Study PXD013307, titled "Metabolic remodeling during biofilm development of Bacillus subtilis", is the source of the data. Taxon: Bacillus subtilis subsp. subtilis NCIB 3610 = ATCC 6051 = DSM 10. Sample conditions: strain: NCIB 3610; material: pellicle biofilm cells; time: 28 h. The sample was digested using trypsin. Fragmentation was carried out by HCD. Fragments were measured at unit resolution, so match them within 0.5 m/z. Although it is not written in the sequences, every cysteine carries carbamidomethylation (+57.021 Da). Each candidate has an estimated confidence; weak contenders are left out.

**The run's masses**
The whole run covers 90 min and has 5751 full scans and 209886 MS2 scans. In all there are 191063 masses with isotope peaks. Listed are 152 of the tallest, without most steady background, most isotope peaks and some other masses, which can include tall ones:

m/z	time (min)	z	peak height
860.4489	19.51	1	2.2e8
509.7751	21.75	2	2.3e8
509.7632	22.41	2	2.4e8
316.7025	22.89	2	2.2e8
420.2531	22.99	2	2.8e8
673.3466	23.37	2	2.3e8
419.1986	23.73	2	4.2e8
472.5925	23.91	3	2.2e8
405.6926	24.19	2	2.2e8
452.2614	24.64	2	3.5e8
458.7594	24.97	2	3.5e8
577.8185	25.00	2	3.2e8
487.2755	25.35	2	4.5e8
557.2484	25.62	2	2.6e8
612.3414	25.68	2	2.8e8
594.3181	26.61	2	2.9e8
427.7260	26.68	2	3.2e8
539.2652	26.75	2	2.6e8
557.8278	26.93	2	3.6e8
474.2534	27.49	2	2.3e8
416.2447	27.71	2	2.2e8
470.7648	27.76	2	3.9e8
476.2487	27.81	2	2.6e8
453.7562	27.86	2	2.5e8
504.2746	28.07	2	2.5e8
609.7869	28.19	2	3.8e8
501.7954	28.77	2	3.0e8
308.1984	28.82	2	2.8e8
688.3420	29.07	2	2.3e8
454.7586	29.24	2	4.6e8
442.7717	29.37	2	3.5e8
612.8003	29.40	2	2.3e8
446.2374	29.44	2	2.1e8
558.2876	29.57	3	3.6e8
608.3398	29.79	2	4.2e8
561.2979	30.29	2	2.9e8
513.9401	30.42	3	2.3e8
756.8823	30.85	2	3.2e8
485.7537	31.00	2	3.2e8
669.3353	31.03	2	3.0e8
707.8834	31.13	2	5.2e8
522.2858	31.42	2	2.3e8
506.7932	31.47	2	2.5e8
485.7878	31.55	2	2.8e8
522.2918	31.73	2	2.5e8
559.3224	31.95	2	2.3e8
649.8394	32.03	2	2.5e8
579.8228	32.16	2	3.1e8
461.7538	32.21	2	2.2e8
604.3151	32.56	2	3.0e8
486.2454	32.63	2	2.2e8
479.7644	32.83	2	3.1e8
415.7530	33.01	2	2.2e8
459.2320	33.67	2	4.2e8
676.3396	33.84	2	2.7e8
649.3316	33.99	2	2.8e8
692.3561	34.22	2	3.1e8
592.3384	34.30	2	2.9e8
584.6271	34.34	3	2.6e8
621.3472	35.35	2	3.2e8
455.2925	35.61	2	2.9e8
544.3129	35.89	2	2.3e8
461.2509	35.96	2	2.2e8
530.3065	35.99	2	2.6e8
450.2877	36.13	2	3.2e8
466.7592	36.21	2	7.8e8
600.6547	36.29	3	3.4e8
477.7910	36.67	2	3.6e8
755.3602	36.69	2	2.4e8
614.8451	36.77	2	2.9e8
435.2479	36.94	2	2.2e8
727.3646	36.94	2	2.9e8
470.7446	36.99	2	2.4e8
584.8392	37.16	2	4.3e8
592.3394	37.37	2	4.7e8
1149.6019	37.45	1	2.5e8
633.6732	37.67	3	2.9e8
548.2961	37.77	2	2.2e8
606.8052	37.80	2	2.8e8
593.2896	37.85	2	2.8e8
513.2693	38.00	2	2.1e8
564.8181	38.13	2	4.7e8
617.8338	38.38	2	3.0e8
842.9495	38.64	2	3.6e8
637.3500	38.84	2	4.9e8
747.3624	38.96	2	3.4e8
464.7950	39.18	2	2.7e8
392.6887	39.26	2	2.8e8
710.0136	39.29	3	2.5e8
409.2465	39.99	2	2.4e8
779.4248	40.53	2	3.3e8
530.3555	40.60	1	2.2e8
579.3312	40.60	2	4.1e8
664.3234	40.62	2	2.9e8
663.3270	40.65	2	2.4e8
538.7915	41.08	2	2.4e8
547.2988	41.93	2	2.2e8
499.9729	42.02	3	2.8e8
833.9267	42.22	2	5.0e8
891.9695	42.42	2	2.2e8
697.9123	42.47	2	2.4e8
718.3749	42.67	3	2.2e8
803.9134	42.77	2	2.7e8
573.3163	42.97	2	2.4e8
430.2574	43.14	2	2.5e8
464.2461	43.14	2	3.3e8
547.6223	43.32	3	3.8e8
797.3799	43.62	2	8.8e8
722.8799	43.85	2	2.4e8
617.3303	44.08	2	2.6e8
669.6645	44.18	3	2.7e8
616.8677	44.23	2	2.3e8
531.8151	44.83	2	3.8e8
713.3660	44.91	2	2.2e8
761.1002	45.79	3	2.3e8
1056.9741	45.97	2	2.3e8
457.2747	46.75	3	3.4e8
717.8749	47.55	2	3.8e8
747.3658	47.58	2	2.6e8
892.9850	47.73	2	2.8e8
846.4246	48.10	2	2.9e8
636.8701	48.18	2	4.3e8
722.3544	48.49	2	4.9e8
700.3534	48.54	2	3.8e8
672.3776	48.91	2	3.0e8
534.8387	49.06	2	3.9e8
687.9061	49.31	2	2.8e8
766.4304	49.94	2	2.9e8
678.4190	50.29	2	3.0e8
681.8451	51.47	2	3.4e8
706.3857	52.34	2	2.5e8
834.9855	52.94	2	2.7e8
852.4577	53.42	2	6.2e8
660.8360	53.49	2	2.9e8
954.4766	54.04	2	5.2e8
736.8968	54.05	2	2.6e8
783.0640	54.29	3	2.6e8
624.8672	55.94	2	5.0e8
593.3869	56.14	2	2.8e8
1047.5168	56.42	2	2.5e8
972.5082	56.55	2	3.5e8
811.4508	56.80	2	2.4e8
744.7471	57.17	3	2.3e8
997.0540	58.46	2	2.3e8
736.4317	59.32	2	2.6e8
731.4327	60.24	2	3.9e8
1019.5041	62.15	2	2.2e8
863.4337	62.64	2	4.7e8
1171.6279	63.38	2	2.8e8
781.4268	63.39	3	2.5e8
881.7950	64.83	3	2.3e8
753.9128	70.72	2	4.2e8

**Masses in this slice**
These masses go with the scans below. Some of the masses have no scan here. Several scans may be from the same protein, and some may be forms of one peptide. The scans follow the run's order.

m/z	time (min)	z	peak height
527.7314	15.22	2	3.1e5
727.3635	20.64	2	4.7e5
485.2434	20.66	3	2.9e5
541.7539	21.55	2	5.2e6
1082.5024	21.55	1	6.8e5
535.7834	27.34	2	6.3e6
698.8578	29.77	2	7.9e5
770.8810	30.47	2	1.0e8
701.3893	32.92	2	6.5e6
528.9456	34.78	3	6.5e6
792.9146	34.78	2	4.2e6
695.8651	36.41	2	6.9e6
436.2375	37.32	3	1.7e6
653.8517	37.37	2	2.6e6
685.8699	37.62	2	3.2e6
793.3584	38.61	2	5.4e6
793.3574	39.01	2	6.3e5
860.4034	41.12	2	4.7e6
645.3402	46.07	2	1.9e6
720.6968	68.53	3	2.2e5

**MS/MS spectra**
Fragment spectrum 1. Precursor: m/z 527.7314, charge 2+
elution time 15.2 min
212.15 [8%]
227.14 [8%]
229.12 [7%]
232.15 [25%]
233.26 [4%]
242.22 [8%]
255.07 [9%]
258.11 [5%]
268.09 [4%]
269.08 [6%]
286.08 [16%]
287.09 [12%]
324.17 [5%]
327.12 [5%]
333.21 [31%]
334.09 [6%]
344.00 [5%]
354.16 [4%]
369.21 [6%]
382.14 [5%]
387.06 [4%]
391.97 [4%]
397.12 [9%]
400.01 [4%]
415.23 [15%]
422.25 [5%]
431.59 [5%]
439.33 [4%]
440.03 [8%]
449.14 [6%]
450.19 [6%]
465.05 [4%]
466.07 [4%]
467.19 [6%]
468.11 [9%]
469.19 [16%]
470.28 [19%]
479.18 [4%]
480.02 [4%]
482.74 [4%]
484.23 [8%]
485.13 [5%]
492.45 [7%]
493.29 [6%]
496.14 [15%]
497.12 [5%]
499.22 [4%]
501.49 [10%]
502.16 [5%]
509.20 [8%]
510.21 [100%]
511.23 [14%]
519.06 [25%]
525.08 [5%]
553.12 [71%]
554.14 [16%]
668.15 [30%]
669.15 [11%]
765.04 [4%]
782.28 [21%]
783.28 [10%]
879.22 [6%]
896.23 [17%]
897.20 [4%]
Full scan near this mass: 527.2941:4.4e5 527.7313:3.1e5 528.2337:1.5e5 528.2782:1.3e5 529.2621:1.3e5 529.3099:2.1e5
Fragment assignments: 232.15 [y(2)] | 333.21 [y(3)] | 496.14 [y(4)] | 553.12 [y(5)] | 668.15 [y(6)] | 782.28 [y(7)] | 896.23 [y(8)] | 387.06 [b(4)] | 502.16 [b(5)] | 479.18 [y(4)-NH3] | 879.22 [y(8)-NH3] | 255.07 [b(3)-H2O] | 484.23 [b(5)-H2O] | 497.12 [y(4) iso1] | 554.14 [y(5) iso1] | 669.15 [y(6) iso1] | 783.28 [y(7) iso1] | 897.20 [y(8) iso1]
Peptide call: GTNNDGYTGR
Probability: 99%
Alternative assignments: none in contention
Source protein: Uncharacterized protein YncM (yncM, O31803)

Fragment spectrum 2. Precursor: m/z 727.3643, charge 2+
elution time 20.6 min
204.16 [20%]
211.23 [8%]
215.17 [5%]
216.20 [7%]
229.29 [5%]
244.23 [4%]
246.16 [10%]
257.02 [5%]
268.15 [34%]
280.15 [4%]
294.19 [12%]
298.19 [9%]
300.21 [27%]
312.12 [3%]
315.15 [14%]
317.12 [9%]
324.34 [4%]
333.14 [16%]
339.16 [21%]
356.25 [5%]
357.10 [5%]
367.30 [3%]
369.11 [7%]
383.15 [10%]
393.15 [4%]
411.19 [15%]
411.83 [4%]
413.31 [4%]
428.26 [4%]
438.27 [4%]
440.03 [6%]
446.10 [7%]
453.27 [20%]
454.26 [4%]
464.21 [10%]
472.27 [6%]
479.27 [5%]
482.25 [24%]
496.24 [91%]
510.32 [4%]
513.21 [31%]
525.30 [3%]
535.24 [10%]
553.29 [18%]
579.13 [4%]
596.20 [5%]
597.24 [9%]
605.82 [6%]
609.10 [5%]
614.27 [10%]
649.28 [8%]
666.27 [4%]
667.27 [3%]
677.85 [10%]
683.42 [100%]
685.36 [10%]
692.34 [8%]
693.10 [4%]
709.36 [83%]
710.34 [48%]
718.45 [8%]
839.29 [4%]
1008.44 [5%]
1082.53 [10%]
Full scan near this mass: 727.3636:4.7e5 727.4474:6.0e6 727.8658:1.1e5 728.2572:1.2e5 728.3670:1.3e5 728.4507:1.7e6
Fragment assignments: 204.16 [y(2)] | 333.14 [y(3)] | 446.10 [y(4)] | 710.34 [y(6)] | 839.29 [y(7)] | 1082.53 [y(9)] | 605.82 [y(10) 2+] | 649.28 [y(11) 2+] | 677.85 [y(12) 2+] | 244.23 [b(3)] | 1008.44 [b(9)] | 315.15 [y(3)-H2O] | 428.26 [y(4)-H2O] | 692.34 [y(6)-H2O] | 597.24 [b(6)-H2O] | 216.20 [a(3)] | 718.45 [p-H2O 2+]
Peptide call: VGSKNEETYIEGK
Probability: 99%
Alternative assignments: none in contention
Source protein: Uncharacterized protein YncM (yncM, O31803)

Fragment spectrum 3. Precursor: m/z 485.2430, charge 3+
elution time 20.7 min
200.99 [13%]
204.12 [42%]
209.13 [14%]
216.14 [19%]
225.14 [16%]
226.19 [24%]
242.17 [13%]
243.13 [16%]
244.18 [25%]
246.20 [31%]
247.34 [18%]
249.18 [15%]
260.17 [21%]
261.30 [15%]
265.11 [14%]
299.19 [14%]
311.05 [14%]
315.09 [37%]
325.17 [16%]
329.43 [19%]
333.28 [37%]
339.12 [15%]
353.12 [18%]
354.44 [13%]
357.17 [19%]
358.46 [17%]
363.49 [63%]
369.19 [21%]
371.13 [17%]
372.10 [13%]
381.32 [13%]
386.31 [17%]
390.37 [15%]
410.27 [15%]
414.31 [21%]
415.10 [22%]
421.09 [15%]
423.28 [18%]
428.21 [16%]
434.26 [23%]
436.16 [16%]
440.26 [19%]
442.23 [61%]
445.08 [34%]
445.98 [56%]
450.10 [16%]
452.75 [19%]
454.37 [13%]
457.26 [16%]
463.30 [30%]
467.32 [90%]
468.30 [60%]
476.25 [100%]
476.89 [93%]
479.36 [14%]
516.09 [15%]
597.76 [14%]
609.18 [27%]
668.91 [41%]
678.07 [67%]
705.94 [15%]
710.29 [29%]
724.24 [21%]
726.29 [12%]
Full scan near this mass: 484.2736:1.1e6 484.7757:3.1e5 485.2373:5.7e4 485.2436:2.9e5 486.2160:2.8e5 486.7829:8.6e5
The same neutral mass as scan 2, in a different charge state and at about the same time. The peaks in common include that scan's b(3), y(2), y(3), y(4), y(6) and y(12) 2+.
Fragment assignments: 204.12 [y(2)] | 333.28 [y(3)] | 445.98 [y(4)] | 609.18 [y(5)] | 710.29 [y(6)] | 678.07 [y(12) 2+] | 244.18 [b(3)] | 423.28 [b(8) 2+] | 216.14 [a(3)] | 479.36 [p-H2O 3+]
Peptide call: VGSKNEETYIEGK
Probability: 99%
Alternative assignments: none in contention
Source protein: Uncharacterized protein YncM (yncM, O31803)

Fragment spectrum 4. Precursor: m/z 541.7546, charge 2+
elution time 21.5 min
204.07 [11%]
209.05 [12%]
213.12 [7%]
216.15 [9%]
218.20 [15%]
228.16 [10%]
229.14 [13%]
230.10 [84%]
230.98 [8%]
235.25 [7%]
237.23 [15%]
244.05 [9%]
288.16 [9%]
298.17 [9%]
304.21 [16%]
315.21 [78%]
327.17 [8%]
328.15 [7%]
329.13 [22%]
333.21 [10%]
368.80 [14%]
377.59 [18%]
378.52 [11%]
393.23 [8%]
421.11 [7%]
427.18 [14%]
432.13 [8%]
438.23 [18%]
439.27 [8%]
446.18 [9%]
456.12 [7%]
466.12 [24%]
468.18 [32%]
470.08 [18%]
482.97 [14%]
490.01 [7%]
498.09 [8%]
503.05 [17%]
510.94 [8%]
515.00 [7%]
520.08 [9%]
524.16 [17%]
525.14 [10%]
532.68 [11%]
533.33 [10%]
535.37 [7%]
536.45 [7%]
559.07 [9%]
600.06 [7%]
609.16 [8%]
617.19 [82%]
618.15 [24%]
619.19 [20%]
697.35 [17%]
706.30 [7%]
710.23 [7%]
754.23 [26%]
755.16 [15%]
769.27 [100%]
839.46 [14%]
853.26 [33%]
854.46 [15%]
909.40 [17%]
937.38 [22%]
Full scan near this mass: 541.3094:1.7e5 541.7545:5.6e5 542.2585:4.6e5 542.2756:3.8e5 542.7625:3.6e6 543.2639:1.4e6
Relative to scan 3, this peptide measures about 371.21 Da lighter. The peaks in common include scan 3's y(2), y(3), y(4) and y(6).
Fragment assignments: 204.07 [y(2)] | 333.21 [y(3)] | 446.18 [y(4)] | 710.23 [y(6)] | 839.46 [y(7)] | 244.05 [b(2)] | 315.21 [y(3)-H2O] | 456.12 [b(4)-H2O] | 216.15 [a(2)] | 609.16 [y(5) or a(5)] | 532.68 [p-H2O 2+]
Peptide call: NEETYIEGK
Probability: 90%
Alternative assignments: none in contention
Source protein: Uncharacterized protein YncM (yncM, O31803)

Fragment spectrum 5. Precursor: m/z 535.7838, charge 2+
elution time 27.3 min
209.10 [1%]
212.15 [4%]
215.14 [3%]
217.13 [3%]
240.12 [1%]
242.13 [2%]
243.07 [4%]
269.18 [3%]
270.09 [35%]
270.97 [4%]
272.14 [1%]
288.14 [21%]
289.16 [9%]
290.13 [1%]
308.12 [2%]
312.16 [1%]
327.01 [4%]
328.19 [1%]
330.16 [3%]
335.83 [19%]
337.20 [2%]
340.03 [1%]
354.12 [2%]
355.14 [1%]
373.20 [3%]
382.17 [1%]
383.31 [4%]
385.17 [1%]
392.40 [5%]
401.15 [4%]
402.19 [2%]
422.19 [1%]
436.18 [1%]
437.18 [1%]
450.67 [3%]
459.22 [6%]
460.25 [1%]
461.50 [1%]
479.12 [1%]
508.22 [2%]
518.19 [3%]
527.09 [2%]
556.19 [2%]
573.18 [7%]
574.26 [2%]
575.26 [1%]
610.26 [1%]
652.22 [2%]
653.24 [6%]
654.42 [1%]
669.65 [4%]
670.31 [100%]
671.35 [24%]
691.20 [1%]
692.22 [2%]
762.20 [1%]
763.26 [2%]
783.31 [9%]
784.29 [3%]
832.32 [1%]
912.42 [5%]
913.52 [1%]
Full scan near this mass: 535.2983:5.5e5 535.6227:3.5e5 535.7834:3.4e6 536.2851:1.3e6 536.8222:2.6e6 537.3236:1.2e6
Fragment assignments: 289.16 [y(3)] | 402.19 [y(4)] | 459.22 [y(5)] | 573.18 [y(6)] | 670.31 [y(7)] | 335.83 [y(7) 2+] | 783.31 [y(8)] | 392.40 [y(8) 2+] | 912.42 [y(9)] | 288.14 [b(3)] | 401.15 [b(4)] | 215.14 [y(2)-NH3] | 556.19 [y(6)-NH3] | 653.24 [y(7)-NH3] | 270.09 [b(3)-H2O] | 373.20 [a(4)] | 460.25 [y(5) iso1] | 574.26 [y(6) iso1] | 654.42 [y(7)-NH3 iso1] | 671.35 [y(7) iso1] | 784.29 [y(8) iso1] | 913.52 [y(9) iso1]
Peptide call: ASELPNGIGGR
Probability: 99%
Alternative assignments: none in contention
Source protein: Uncharacterized protein YncM (yncM, O31803)

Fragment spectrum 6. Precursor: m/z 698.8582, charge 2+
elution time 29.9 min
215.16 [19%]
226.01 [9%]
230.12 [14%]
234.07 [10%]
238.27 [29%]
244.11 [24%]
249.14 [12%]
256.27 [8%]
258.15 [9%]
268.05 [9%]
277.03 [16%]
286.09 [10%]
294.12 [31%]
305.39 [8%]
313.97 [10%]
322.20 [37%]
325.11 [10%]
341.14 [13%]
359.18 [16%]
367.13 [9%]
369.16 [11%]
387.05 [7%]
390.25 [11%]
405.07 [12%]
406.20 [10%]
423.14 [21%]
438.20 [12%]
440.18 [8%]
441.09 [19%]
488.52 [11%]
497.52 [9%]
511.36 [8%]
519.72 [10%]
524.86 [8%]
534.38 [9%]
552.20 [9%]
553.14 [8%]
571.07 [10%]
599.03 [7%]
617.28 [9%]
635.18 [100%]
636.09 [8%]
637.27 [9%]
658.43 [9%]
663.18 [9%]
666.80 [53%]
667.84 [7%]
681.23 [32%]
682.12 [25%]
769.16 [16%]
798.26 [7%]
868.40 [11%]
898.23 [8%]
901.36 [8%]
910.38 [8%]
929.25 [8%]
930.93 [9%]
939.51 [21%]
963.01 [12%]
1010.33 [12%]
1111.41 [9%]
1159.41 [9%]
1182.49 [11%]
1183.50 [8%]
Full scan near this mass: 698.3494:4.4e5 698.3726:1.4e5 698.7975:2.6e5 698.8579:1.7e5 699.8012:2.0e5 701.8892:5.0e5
Fragment assignments: 390.25 [y(3)] | 769.16 [y(6)] | 868.40 [y(7)] | 939.51 [y(8)] | 1010.33 [y(9)] | 1111.41 [y(10)] | 1182.49 [y(11)] | 215.16 [b(2)] | 286.09 [b(3)] | 387.05 [b(4)] | 268.05 [b(3)-H2O] | 369.16 [b(4)-H2O] | 440.18 [b(5)-H2O] | 511.36 [b(6)-H2O] | 258.15 [a(3)] | 359.18 [a(4)] | 1183.50 [y(11) iso1]
Peptide call: TLATAAVSYESQR
Probability: 99%
Alternative assignments: none in contention
Source protein: Uncharacterized protein YncM (yncM, O31803)

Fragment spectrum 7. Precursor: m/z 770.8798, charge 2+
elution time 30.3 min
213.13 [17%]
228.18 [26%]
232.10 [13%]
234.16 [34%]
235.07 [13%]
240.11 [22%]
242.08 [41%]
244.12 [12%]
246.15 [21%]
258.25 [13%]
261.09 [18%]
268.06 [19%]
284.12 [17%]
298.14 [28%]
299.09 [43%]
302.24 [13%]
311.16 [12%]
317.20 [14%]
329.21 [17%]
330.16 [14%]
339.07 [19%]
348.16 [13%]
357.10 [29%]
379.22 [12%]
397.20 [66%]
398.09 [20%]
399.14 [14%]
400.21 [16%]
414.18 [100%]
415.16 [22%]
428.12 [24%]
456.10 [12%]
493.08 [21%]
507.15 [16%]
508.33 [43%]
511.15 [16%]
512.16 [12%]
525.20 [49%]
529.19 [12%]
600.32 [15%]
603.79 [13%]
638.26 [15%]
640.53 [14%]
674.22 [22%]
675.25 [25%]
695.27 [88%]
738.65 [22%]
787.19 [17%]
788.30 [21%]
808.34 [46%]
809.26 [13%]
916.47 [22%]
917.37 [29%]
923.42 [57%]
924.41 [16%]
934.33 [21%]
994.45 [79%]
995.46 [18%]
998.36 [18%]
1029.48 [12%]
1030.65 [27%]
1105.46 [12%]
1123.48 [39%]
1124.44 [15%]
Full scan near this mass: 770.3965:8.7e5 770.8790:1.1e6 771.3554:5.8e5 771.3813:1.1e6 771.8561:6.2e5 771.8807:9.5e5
Fragment assignments: 234.16 [y(2)] | 397.20 [y(3)] | 525.20 [y(4)] | 638.26 [y(5)] | 695.27 [y(6)] | 808.34 [y(7)] | 923.42 [y(8)] | 994.45 [y(9)] | 1123.48 [y(10)] | 317.20 [b(4)] | 507.15 [y(4)-H2O] | 1105.46 [y(10)-H2O] | 242.08 [b(3)-H2O] | 299.09 [b(4)-H2O] | 400.21 [b(5)-H2O] | 529.19 [b(6)-H2O] | 998.36 [b(11)-H2O] | 232.10 [a(3)] | 398.09 [y(3) iso1] | 809.26 [y(7) iso1] | 924.41 [y(8) iso1] | 995.46 [y(9) iso1] | 1124.44 [y(10) iso1]
Peptide call: ATSGTEADIGLQYSK
Probability: 99%
Alternative assignments: none in contention
Source protein: Uncharacterized protein YncM (yncM, O31803)

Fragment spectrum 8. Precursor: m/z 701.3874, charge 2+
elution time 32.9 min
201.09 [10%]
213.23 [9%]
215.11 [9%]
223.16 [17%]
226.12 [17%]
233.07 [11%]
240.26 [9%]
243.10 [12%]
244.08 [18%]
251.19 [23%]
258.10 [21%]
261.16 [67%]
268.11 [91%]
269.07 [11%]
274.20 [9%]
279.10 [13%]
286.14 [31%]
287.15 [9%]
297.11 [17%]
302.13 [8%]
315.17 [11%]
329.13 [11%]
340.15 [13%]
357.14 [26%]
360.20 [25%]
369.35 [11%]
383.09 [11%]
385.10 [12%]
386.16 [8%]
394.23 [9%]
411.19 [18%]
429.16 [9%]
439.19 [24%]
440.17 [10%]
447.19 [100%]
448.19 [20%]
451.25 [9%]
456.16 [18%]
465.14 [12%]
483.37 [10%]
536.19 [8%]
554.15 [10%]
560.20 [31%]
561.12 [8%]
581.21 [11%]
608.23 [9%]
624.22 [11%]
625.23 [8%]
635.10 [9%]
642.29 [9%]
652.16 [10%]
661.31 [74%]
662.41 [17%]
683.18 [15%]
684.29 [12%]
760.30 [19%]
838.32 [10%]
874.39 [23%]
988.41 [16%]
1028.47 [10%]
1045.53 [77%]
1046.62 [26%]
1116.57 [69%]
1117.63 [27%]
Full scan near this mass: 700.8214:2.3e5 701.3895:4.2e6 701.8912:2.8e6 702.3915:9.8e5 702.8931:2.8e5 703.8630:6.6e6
Fragment assignments: 261.16 [y(2)] | 360.20 [y(3)] | 447.19 [y(4)] | 560.20 [y(5)] | 661.31 [y(6)] | 760.30 [y(7)] | 874.39 [y(8)] | 988.41 [y(9)] | 1045.53 [y(10)] | 1116.57 [y(11)] | 608.23 [y(12) 2+] | 286.14 [b(3)] | 357.14 [b(4)] | 642.29 [b(7)] | 243.10 [y(2)-H2O] | 244.08 [y(2)-NH3] | 1028.47 [y(10)-NH3] | 268.11 [b(3)-H2O] | 624.22 [b(7)-H2O] | 258.10 [a(3)] | 329.13 [a(4)] | 448.19 [y(4) iso1] | 561.12 [y(5) iso1] | 662.41 [y(6) iso1] | 1046.62 [y(10) iso1] | 1117.63 [y(11) iso1]
Peptide call: VSVAGNNVTISVNK
Probability: 99%
Alternative assignments: none in contention
Source protein: Uncharacterized protein YncM (yncM, O31803)

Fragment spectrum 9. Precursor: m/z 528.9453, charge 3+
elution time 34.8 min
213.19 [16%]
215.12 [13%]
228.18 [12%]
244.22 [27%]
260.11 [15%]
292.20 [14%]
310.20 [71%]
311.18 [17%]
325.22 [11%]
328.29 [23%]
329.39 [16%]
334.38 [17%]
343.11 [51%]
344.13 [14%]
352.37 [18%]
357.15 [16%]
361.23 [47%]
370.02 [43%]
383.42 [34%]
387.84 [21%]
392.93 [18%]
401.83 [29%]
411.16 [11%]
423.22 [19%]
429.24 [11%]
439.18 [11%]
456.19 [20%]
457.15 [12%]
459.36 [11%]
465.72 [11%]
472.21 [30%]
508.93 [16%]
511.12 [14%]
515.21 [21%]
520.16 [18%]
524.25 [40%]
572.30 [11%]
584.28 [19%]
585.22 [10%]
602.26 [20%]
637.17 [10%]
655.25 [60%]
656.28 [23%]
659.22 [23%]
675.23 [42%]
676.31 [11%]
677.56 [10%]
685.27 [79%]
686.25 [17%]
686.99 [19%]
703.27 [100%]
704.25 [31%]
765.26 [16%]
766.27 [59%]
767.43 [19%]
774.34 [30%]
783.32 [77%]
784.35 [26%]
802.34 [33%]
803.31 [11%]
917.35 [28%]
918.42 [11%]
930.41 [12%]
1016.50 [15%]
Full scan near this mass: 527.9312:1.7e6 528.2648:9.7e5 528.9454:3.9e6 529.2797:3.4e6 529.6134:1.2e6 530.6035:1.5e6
Fragment assignments: 310.20 [y(2)] | 423.22 [y(3)] | 524.25 [y(4)] | 655.25 [y(5)] | 328.29 [y(5) 2+] | 783.32 [y(6)] | 361.23 [b(3)] | 515.21 [b(5)] | 602.26 [b(6)] | 703.27 [b(7)] | 352.37 [b(7) 2+] | 802.34 [b(8)] | 401.83 [b(8) 2+] | 930.41 [b(9)] | 465.72 [b(9) 2+] | 766.27 [y(6)-NH3] | 584.28 [b(6)-H2O] | 685.27 [b(7)-H2O] | 343.11 [b(3)-H2O or b(7)-H2O 2+] | 656.28 [y(5) iso1] | 686.25 [b(7)-H2O iso1] | 704.25 [b(7) iso1] | 767.43 [y(6)-NH3 iso1] | 784.35 [y(6) iso1] | 803.31 [b(8) iso1]
Peptide call: GFRPGSTVQMTIYK
Probability: 99%
Alternative assignments: none in contention
Source protein: Uncharacterized protein YncM (yncM, O31803)

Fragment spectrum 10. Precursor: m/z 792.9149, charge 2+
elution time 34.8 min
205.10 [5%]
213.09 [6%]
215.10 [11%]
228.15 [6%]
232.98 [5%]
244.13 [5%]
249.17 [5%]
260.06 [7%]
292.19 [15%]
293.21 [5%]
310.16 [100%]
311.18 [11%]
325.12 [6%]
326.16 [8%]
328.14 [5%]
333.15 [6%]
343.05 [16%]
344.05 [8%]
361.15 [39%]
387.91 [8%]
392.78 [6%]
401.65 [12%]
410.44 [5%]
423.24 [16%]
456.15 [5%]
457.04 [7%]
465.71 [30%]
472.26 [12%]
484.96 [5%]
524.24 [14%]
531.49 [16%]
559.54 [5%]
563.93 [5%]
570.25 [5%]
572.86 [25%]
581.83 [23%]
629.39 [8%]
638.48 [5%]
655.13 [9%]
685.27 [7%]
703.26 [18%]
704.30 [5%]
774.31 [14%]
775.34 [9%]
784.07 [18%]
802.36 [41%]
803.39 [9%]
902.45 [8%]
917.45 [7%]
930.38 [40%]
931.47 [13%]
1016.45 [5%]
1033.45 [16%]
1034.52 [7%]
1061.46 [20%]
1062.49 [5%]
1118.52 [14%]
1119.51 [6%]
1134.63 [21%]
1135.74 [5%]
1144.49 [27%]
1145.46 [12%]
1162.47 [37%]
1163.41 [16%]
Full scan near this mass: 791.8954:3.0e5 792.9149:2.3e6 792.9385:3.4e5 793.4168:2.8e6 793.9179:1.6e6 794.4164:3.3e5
Same neutral mass as scan 9, in a different charge state and at about the same time. Recurring here: that scan's b(7), b(8), b(8) 2+, b(9), b(9) 2+, y(2), y(3) and y(4).
Fragment assignments: 310.16 [y(2)] | 423.24 [y(3)] | 524.24 [y(4)] | 205.10 [b(2)] | 361.15 [b(3)] | 703.26 [b(7)] | 802.36 [b(8)] | 401.65 [b(8) 2+] | 930.38 [b(9)] | 465.71 [b(9) 2+] | 1061.46 [b(10)] | 1162.47 [b(11)] | 581.83 [b(11) 2+] | 292.19 [y(2)-H2O] | 343.05 [b(3)-H2O] | 685.27 [b(7)-H2O] | 1144.49 [b(11)-H2O] | 333.15 [a(3)] | 902.45 [a(9)] | 1033.45 [a(10)] | 784.07 [p-H2O 2+] | 704.30 [b(7) iso1] | 803.39 [b(8) iso1] | 931.47 [b(9) iso1] | 1062.49 [b(10) iso1] | 1163.41 [b(11) iso1]
Peptide call: GFRPGSTVQMTIYK
Probability: 99%
Alternative assignments: none in contention
Source protein: Uncharacterized protein YncM (yncM, O31803)

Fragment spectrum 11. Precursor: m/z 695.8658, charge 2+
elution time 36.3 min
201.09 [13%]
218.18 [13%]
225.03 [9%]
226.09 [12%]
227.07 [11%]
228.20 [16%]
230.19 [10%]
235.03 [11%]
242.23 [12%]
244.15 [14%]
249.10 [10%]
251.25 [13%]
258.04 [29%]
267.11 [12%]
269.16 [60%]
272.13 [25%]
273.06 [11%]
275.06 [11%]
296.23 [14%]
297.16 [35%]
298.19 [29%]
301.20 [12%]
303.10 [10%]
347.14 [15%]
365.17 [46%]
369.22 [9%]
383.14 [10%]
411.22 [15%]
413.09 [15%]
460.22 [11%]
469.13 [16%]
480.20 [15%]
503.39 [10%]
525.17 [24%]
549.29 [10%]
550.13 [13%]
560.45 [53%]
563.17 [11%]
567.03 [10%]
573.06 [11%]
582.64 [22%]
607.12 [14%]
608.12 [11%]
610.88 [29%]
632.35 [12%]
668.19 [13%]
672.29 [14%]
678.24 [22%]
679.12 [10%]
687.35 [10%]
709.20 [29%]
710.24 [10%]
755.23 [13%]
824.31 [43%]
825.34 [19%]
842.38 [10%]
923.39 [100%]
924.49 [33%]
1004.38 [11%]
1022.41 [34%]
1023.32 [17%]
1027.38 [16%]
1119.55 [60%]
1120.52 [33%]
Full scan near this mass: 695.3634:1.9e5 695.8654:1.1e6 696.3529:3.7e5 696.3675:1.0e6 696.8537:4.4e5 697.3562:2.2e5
Fragment assignments: 218.18 [y(2)] | 365.17 [y(3)] | 480.20 [y(4)] | 709.20 [y(6)] | 824.31 [y(7)] | 923.39 [y(8)] | 1022.41 [y(9)] | 1119.55 [y(10)] | 560.45 [y(10) 2+] | 610.88 [y(11) 2+] | 272.13 [b(3)] | 369.22 [b(4)] | 201.09 [y(2)-NH3] | 347.14 [y(3)-H2O] | 549.29 [b(6)-H2O] | 244.15 [a(3)] | 710.24 [y(6) iso1] | 825.34 [y(7) iso1] | 924.49 [y(8) iso1] | 1023.32 [y(9) iso1] | 1120.52 [y(10) iso1]
Peptide call: AVTPVVDTQDFAK
Probability: 99%
Alternative assignments: none in contention
Source protein: Uncharacterized protein YncM (yncM, O31803)

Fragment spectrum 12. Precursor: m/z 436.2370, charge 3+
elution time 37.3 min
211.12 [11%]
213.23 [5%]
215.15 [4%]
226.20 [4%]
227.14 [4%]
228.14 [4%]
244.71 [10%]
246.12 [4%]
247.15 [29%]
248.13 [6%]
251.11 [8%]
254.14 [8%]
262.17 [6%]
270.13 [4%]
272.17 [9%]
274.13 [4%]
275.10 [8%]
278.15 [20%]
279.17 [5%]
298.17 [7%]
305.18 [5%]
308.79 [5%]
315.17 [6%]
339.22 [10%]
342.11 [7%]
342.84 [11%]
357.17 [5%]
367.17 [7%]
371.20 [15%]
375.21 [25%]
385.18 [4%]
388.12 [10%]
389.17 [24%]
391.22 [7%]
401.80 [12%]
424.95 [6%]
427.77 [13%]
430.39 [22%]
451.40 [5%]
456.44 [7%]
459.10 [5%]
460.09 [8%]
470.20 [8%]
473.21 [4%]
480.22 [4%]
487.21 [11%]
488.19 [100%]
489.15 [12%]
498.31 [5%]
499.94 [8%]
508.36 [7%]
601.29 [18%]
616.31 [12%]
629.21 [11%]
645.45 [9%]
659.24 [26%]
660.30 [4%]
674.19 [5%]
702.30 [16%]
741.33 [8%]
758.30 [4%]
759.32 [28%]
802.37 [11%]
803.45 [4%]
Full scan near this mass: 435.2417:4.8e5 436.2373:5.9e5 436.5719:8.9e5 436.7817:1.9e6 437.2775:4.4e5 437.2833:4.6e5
Fragment assignments: 278.15 [y(2)] | 391.22 [y(3)] | 488.19 [y(4)] | 244.71 [y(4) 2+] | 616.31 [y(5)] | 308.79 [y(5) 2+] | 802.37 [y(6)] | 451.40 [y(7) 2+] | 508.36 [y(8) 2+] | 470.20 [y(4)-H2O] | 388.12 [b(3)-H2O] | 389.17 [b(3)-NH3] | 487.21 [b(4)-H2O] | 430.39 [p-H2O 3+] | 489.15 [y(4) iso1] | 803.45 [y(6) iso1]
Peptide call: QYNVWKPLMK
Probability: 99%
Alternative assignments: none in contention
Source protein: Uncharacterized protein YncM (yncM, O31803)

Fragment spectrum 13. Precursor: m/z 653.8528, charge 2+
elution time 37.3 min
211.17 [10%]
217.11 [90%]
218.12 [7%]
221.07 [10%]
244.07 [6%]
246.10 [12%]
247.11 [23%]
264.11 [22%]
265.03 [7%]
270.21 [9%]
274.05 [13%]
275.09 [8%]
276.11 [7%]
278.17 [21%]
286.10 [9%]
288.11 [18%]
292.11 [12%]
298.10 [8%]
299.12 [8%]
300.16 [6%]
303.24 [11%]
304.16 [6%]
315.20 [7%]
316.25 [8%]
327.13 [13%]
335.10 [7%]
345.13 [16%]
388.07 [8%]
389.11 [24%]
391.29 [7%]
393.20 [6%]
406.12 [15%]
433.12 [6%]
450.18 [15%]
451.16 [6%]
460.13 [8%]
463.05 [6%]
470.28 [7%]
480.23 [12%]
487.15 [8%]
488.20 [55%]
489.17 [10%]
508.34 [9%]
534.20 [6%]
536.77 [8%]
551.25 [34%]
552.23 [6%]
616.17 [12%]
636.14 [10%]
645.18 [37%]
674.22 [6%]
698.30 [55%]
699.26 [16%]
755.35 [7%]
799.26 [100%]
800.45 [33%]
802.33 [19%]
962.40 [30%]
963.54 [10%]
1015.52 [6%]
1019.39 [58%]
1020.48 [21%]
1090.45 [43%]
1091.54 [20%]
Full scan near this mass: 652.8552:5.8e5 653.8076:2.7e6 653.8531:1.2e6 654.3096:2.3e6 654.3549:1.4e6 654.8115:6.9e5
The same neutral mass as scan 12, in a different charge state and at about the same time. Shared peaks include scan 12's y(2), y(3), y(4), y(5) and y(8) 2+.
Fragment assignments: 278.17 [y(2)] | 391.29 [y(3)] | 488.20 [y(4)] | 616.17 [y(5)] | 1015.52 [y(8)] | 508.34 [y(8) 2+] | 292.11 [b(2)] | 406.12 [b(3)] | 470.28 [y(4)-H2O] | 274.05 [b(2)-H2O] | 388.07 [b(3)-H2O] | 389.11 [b(3)-NH3] | 487.15 [b(4)-H2O] | 674.22 [b(5)-NH3] | 264.11 [a(2)] | 802.33 [y(6) or b(6)-NH3] | 645.18 [p-H2O 2+] | 489.17 [y(4) iso1]
Peptide call: QYNVWKPLMK
Probability: 99%
Alternative assignments: none in contention
Source protein: Uncharacterized protein YncM (yncM, O31803)

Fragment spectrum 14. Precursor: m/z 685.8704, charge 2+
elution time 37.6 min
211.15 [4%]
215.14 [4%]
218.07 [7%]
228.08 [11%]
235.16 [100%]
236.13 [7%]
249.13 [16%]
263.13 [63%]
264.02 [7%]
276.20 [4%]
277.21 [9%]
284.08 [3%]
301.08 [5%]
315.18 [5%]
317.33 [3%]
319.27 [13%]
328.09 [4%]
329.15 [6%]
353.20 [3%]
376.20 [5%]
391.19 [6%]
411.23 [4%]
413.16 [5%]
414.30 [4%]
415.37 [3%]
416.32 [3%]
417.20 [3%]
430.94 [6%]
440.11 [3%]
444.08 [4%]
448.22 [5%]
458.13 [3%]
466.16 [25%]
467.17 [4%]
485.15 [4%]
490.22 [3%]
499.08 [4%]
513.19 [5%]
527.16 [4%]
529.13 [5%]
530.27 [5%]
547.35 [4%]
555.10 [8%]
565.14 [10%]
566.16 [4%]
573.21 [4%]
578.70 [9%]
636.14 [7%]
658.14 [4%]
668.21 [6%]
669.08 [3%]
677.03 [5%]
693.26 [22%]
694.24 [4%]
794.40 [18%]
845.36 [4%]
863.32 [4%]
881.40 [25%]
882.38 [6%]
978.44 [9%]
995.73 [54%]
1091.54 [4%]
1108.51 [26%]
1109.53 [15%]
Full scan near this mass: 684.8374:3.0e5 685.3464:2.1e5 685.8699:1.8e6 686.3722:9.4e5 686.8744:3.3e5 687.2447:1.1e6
Fragment assignments: 218.07 [y(2)] | 319.27 [y(3)] | 466.16 [y(4)] | 565.14 [y(5)] | 693.26 [y(7)] | 794.40 [y(8)] | 881.40 [y(9)] | 995.73 [y(10)] | 1108.51 [y(11)] | 263.13 [b(2)] | 376.20 [b(3)] | 490.22 [b(4)] | 301.08 [y(3)-H2O] | 448.22 [y(4)-H2O] | 863.32 [y(9)-H2O] | 978.44 [y(10)-NH3] | 1091.54 [y(11)-NH3] | 235.16 [a(2)] | 467.17 [y(4) iso1] | 566.16 [y(5) iso1] | 694.24 [y(7) iso1] | 882.38 [y(9) iso1] | 1109.53 [y(11) iso1]
Peptide call: VYLNSTGAVFTAK
Probability: 99%
Alternative assignments: none in contention
Source protein: Uncharacterized protein YncM (yncM, O31803)

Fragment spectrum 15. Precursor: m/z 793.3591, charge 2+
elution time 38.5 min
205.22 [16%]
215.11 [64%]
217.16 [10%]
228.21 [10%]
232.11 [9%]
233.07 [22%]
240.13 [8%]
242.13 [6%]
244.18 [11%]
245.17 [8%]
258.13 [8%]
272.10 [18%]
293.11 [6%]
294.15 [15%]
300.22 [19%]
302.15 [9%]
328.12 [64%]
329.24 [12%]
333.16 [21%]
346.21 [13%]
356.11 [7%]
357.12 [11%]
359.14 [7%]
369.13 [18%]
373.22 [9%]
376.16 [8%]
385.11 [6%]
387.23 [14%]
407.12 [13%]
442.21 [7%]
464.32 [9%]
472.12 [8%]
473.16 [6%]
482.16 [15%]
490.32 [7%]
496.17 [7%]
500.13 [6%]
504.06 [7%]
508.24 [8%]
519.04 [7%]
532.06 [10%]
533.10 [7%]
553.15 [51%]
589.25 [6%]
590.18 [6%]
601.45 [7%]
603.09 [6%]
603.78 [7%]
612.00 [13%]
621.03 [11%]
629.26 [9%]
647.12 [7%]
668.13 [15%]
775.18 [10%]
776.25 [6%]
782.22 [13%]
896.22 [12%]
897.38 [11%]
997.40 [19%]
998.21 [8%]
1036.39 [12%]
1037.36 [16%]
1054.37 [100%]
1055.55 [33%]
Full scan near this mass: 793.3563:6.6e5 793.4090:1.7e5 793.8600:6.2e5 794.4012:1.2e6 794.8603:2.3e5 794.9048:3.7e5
Against scan 1, this peptide measures about 531.26 Da heavier. The peaks in common include scan 1's y(2), y(3), y(4), y(5), y(6), y(7) and y(8).
Fragment assignments: 232.11 [y(2)] | 333.16 [y(3)] | 496.17 [y(4)] | 553.15 [y(5)] | 668.13 [y(6)] | 782.22 [y(7)] | 896.22 [y(8)] | 997.40 [y(9)] | 1054.37 [y(10)] | 233.07 [b(2)] | 346.21 [b(3)] | 532.06 [b(4)] | 589.25 [b(5)] | 1036.39 [y(10)-H2O] | 1037.36 [y(10)-NH3] | 215.11 [b(2)-H2O] | 328.12 [b(3)-H2O] | 998.21 [y(9) iso1] | 1055.55 [y(10) iso1]
Peptide call: MTLWGTNNDGYTGR
Probability: 99%
Alternative assignments: none in contention
Source protein: Uncharacterized protein YncM (yncM, O31803)

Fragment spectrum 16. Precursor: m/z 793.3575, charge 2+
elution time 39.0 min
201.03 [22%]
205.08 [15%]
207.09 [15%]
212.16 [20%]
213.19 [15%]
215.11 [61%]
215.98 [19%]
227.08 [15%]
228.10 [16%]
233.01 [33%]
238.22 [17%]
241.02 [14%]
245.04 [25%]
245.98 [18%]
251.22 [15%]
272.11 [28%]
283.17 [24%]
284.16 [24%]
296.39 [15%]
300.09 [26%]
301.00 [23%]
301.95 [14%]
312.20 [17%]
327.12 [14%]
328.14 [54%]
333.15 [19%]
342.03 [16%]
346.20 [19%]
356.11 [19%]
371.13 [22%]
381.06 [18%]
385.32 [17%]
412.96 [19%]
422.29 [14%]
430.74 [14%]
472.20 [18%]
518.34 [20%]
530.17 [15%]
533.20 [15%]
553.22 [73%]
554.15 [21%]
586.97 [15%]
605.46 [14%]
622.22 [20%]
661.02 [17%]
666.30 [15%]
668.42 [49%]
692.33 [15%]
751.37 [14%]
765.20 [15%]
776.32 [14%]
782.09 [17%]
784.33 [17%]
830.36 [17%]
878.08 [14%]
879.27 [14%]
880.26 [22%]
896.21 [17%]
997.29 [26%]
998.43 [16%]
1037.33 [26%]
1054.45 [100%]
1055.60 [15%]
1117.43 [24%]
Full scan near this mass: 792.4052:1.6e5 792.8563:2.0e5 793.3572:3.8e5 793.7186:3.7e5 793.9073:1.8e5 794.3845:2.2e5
The same precursor as scan 15 and at about the same time. The peaks in common include that scan's b(2), b(3), y(3), y(5), y(6), y(8), y(9) and y(10).
Fragment assignments: 333.15 [y(3)] | 553.22 [y(5)] | 668.42 [y(6)] | 896.21 [y(8)] | 997.29 [y(9)] | 1054.45 [y(10)] | 233.01 [b(2)] | 346.20 [b(3)] | 328.14 [b(3)-H2O] | 205.08 [a(2)] | 215.11 [b(2)-H2O or y(2)-NH3] | 784.33 [p-H2O 2+] | 554.15 [y(5) iso1] | 998.43 [y(9) iso1] | 1055.60 [y(10) iso1]
Peptide call: MTLWGTNNDGYTGR
Probability: 99%
Alternative assignments: none in contention
Source protein: Uncharacterized protein YncM (yncM, O31803)

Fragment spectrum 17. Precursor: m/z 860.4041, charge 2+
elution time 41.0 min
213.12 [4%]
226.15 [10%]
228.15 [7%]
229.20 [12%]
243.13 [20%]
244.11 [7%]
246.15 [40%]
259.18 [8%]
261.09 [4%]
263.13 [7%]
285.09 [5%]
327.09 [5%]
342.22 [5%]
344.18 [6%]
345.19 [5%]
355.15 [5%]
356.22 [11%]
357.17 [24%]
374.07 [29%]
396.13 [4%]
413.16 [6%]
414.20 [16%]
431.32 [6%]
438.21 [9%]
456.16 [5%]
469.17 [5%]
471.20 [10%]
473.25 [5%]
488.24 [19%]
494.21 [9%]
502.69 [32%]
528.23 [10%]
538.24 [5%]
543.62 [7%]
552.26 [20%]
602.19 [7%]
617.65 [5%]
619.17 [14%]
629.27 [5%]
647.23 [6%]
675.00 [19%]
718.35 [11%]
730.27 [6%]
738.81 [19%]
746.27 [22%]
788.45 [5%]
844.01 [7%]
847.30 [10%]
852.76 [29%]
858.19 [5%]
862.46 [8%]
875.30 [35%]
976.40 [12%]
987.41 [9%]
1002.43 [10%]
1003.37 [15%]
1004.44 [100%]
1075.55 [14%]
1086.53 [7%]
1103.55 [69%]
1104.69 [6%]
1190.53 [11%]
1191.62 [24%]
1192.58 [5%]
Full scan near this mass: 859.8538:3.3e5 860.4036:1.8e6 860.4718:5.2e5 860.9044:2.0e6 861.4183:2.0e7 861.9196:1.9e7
Fragment assignments: 629.27 [y(5)] | 1002.43 [y(8)] | 1103.55 [y(9)] | 552.26 [y(9) 2+] | 1190.53 [y(10)] | 746.27 [y(13) 2+] | 229.20 [b(2)] | 344.18 [b(3)] | 431.32 [b(4)] | 718.35 [b(7)] | 1086.53 [y(9)-NH3] | 327.09 [b(3)-NH3] | 413.16 [b(4)-H2O] | 414.20 [b(4)-NH3] | 1104.69 [y(9) iso1]
Peptide call: NNDSVSTPYIYSGFR
Probability: 99%
Alternative assignments: none in contention
Source protein: Uncharacterized protein YncM (yncM, O31803)

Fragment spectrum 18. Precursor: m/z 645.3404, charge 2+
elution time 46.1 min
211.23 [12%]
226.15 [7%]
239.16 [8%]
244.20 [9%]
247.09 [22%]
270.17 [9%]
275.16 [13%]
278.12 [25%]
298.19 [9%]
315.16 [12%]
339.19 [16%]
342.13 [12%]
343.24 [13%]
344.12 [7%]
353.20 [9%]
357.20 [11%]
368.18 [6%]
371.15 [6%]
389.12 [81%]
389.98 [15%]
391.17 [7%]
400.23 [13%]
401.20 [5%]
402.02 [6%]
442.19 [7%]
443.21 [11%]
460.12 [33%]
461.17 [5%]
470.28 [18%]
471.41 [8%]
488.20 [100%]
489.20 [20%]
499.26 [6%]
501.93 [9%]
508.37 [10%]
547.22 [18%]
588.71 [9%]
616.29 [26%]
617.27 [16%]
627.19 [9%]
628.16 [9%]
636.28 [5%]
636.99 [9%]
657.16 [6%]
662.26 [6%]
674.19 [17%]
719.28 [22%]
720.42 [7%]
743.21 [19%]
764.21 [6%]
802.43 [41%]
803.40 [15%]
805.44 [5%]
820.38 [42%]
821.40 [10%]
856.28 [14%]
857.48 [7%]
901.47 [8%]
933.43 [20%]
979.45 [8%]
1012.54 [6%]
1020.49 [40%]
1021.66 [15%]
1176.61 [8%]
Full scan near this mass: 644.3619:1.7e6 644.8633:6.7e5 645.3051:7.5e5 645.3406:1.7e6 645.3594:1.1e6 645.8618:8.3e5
Against scan 12, this peptide measures about 17.02 Da lighter. The peaks in common include scan 12's y(2), y(5), y(6) and y(8) 2+.
Fragment assignments: 278.12 [y(2)] | 616.29 [y(5)] | 802.43 [y(6)] | 901.47 [y(7)] | 508.37 [y(8) 2+] | 275.16 [b(2)] | 389.12 [b(3)] | 674.19 [b(5)] | 1012.54 [b(8)] | 371.15 [b(3)-H2O] | 657.16 [b(5)-NH3] | 247.09 [a(2)] | 460.12 [a(4)] | 470.28 [y(4)-H2O or b(4)-H2O] | 488.20 [b(4) or y(4)] | 636.28 [p-H2O 2+] | 389.98 [b(3) iso1] | 803.40 [y(6) iso1]
Peptide call: [Gln->pyro-Glu]-QYNVWKPLMK
Probability: 99%
Alternative assignments: none in contention
Source protein: Uncharacterized protein YncM (yncM, O31803)

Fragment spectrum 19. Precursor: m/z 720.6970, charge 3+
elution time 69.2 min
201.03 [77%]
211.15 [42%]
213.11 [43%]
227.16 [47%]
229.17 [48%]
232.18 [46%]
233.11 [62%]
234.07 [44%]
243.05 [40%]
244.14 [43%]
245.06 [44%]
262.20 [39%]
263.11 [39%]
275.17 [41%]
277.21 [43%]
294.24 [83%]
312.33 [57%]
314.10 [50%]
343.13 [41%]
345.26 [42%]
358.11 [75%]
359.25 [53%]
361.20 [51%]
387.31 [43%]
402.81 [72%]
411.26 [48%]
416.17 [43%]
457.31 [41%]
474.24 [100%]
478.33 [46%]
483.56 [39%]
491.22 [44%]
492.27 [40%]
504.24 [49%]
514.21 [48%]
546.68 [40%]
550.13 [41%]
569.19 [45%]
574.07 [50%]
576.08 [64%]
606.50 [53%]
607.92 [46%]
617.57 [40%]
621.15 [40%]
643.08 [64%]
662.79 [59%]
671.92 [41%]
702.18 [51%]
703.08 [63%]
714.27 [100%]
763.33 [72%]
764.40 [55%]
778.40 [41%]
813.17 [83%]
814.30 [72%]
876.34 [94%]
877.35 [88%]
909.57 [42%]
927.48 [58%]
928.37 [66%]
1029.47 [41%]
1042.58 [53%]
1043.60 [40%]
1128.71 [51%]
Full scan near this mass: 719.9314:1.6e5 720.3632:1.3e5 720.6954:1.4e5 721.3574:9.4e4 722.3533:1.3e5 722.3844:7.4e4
Fragment assignments: none
Peptide call: not identified

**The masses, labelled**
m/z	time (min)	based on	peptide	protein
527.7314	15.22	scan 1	GTNNDGYTGR	yncM
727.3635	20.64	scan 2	VGSKNEETYIEGK	yncM
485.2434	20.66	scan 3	VGSKNEETYIEGK	yncM
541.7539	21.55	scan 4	NEETYIEGK	yncM
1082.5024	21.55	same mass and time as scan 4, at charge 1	NEETYIEGK	yncM
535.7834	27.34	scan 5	ASELPNGIGGR	yncM
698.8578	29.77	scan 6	TLATAAVSYESQR	yncM
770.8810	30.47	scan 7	ATSGTEADIGLQYSK	yncM
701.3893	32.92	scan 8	VSVAGNNVTISVNK	yncM
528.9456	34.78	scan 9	GFRPGSTVQMTIYK	yncM
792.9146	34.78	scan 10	GFRPGSTVQMTIYK	yncM
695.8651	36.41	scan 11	AVTPVVDTQDFAK	yncM
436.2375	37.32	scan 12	QYNVWKPLMK	yncM
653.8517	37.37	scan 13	QYNVWKPLMK	yncM
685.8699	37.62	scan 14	VYLNSTGAVFTAK	yncM
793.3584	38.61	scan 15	MTLWGTNNDGYTGR	yncM
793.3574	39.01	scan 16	MTLWGTNNDGYTGR	yncM
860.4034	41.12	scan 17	NNDSVSTPYIYSGFR	yncM
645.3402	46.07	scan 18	[Gln->pyro-Glu]-QYNVWKPLMK	yncM
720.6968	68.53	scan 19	unassigned	-

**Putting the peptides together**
- Scans 1, 2, 3, 4, 5, 6, 7, 8, 9, 10, 11, 12, 13, 14, 15, 16, 17 and 18: 13 peptides of Uncharacterized protein YncM (yncM, O31803). These scans cover residues 48-71, 80-132, 140-153, 161-174, 192-204 and 224-250 of its 250 residues.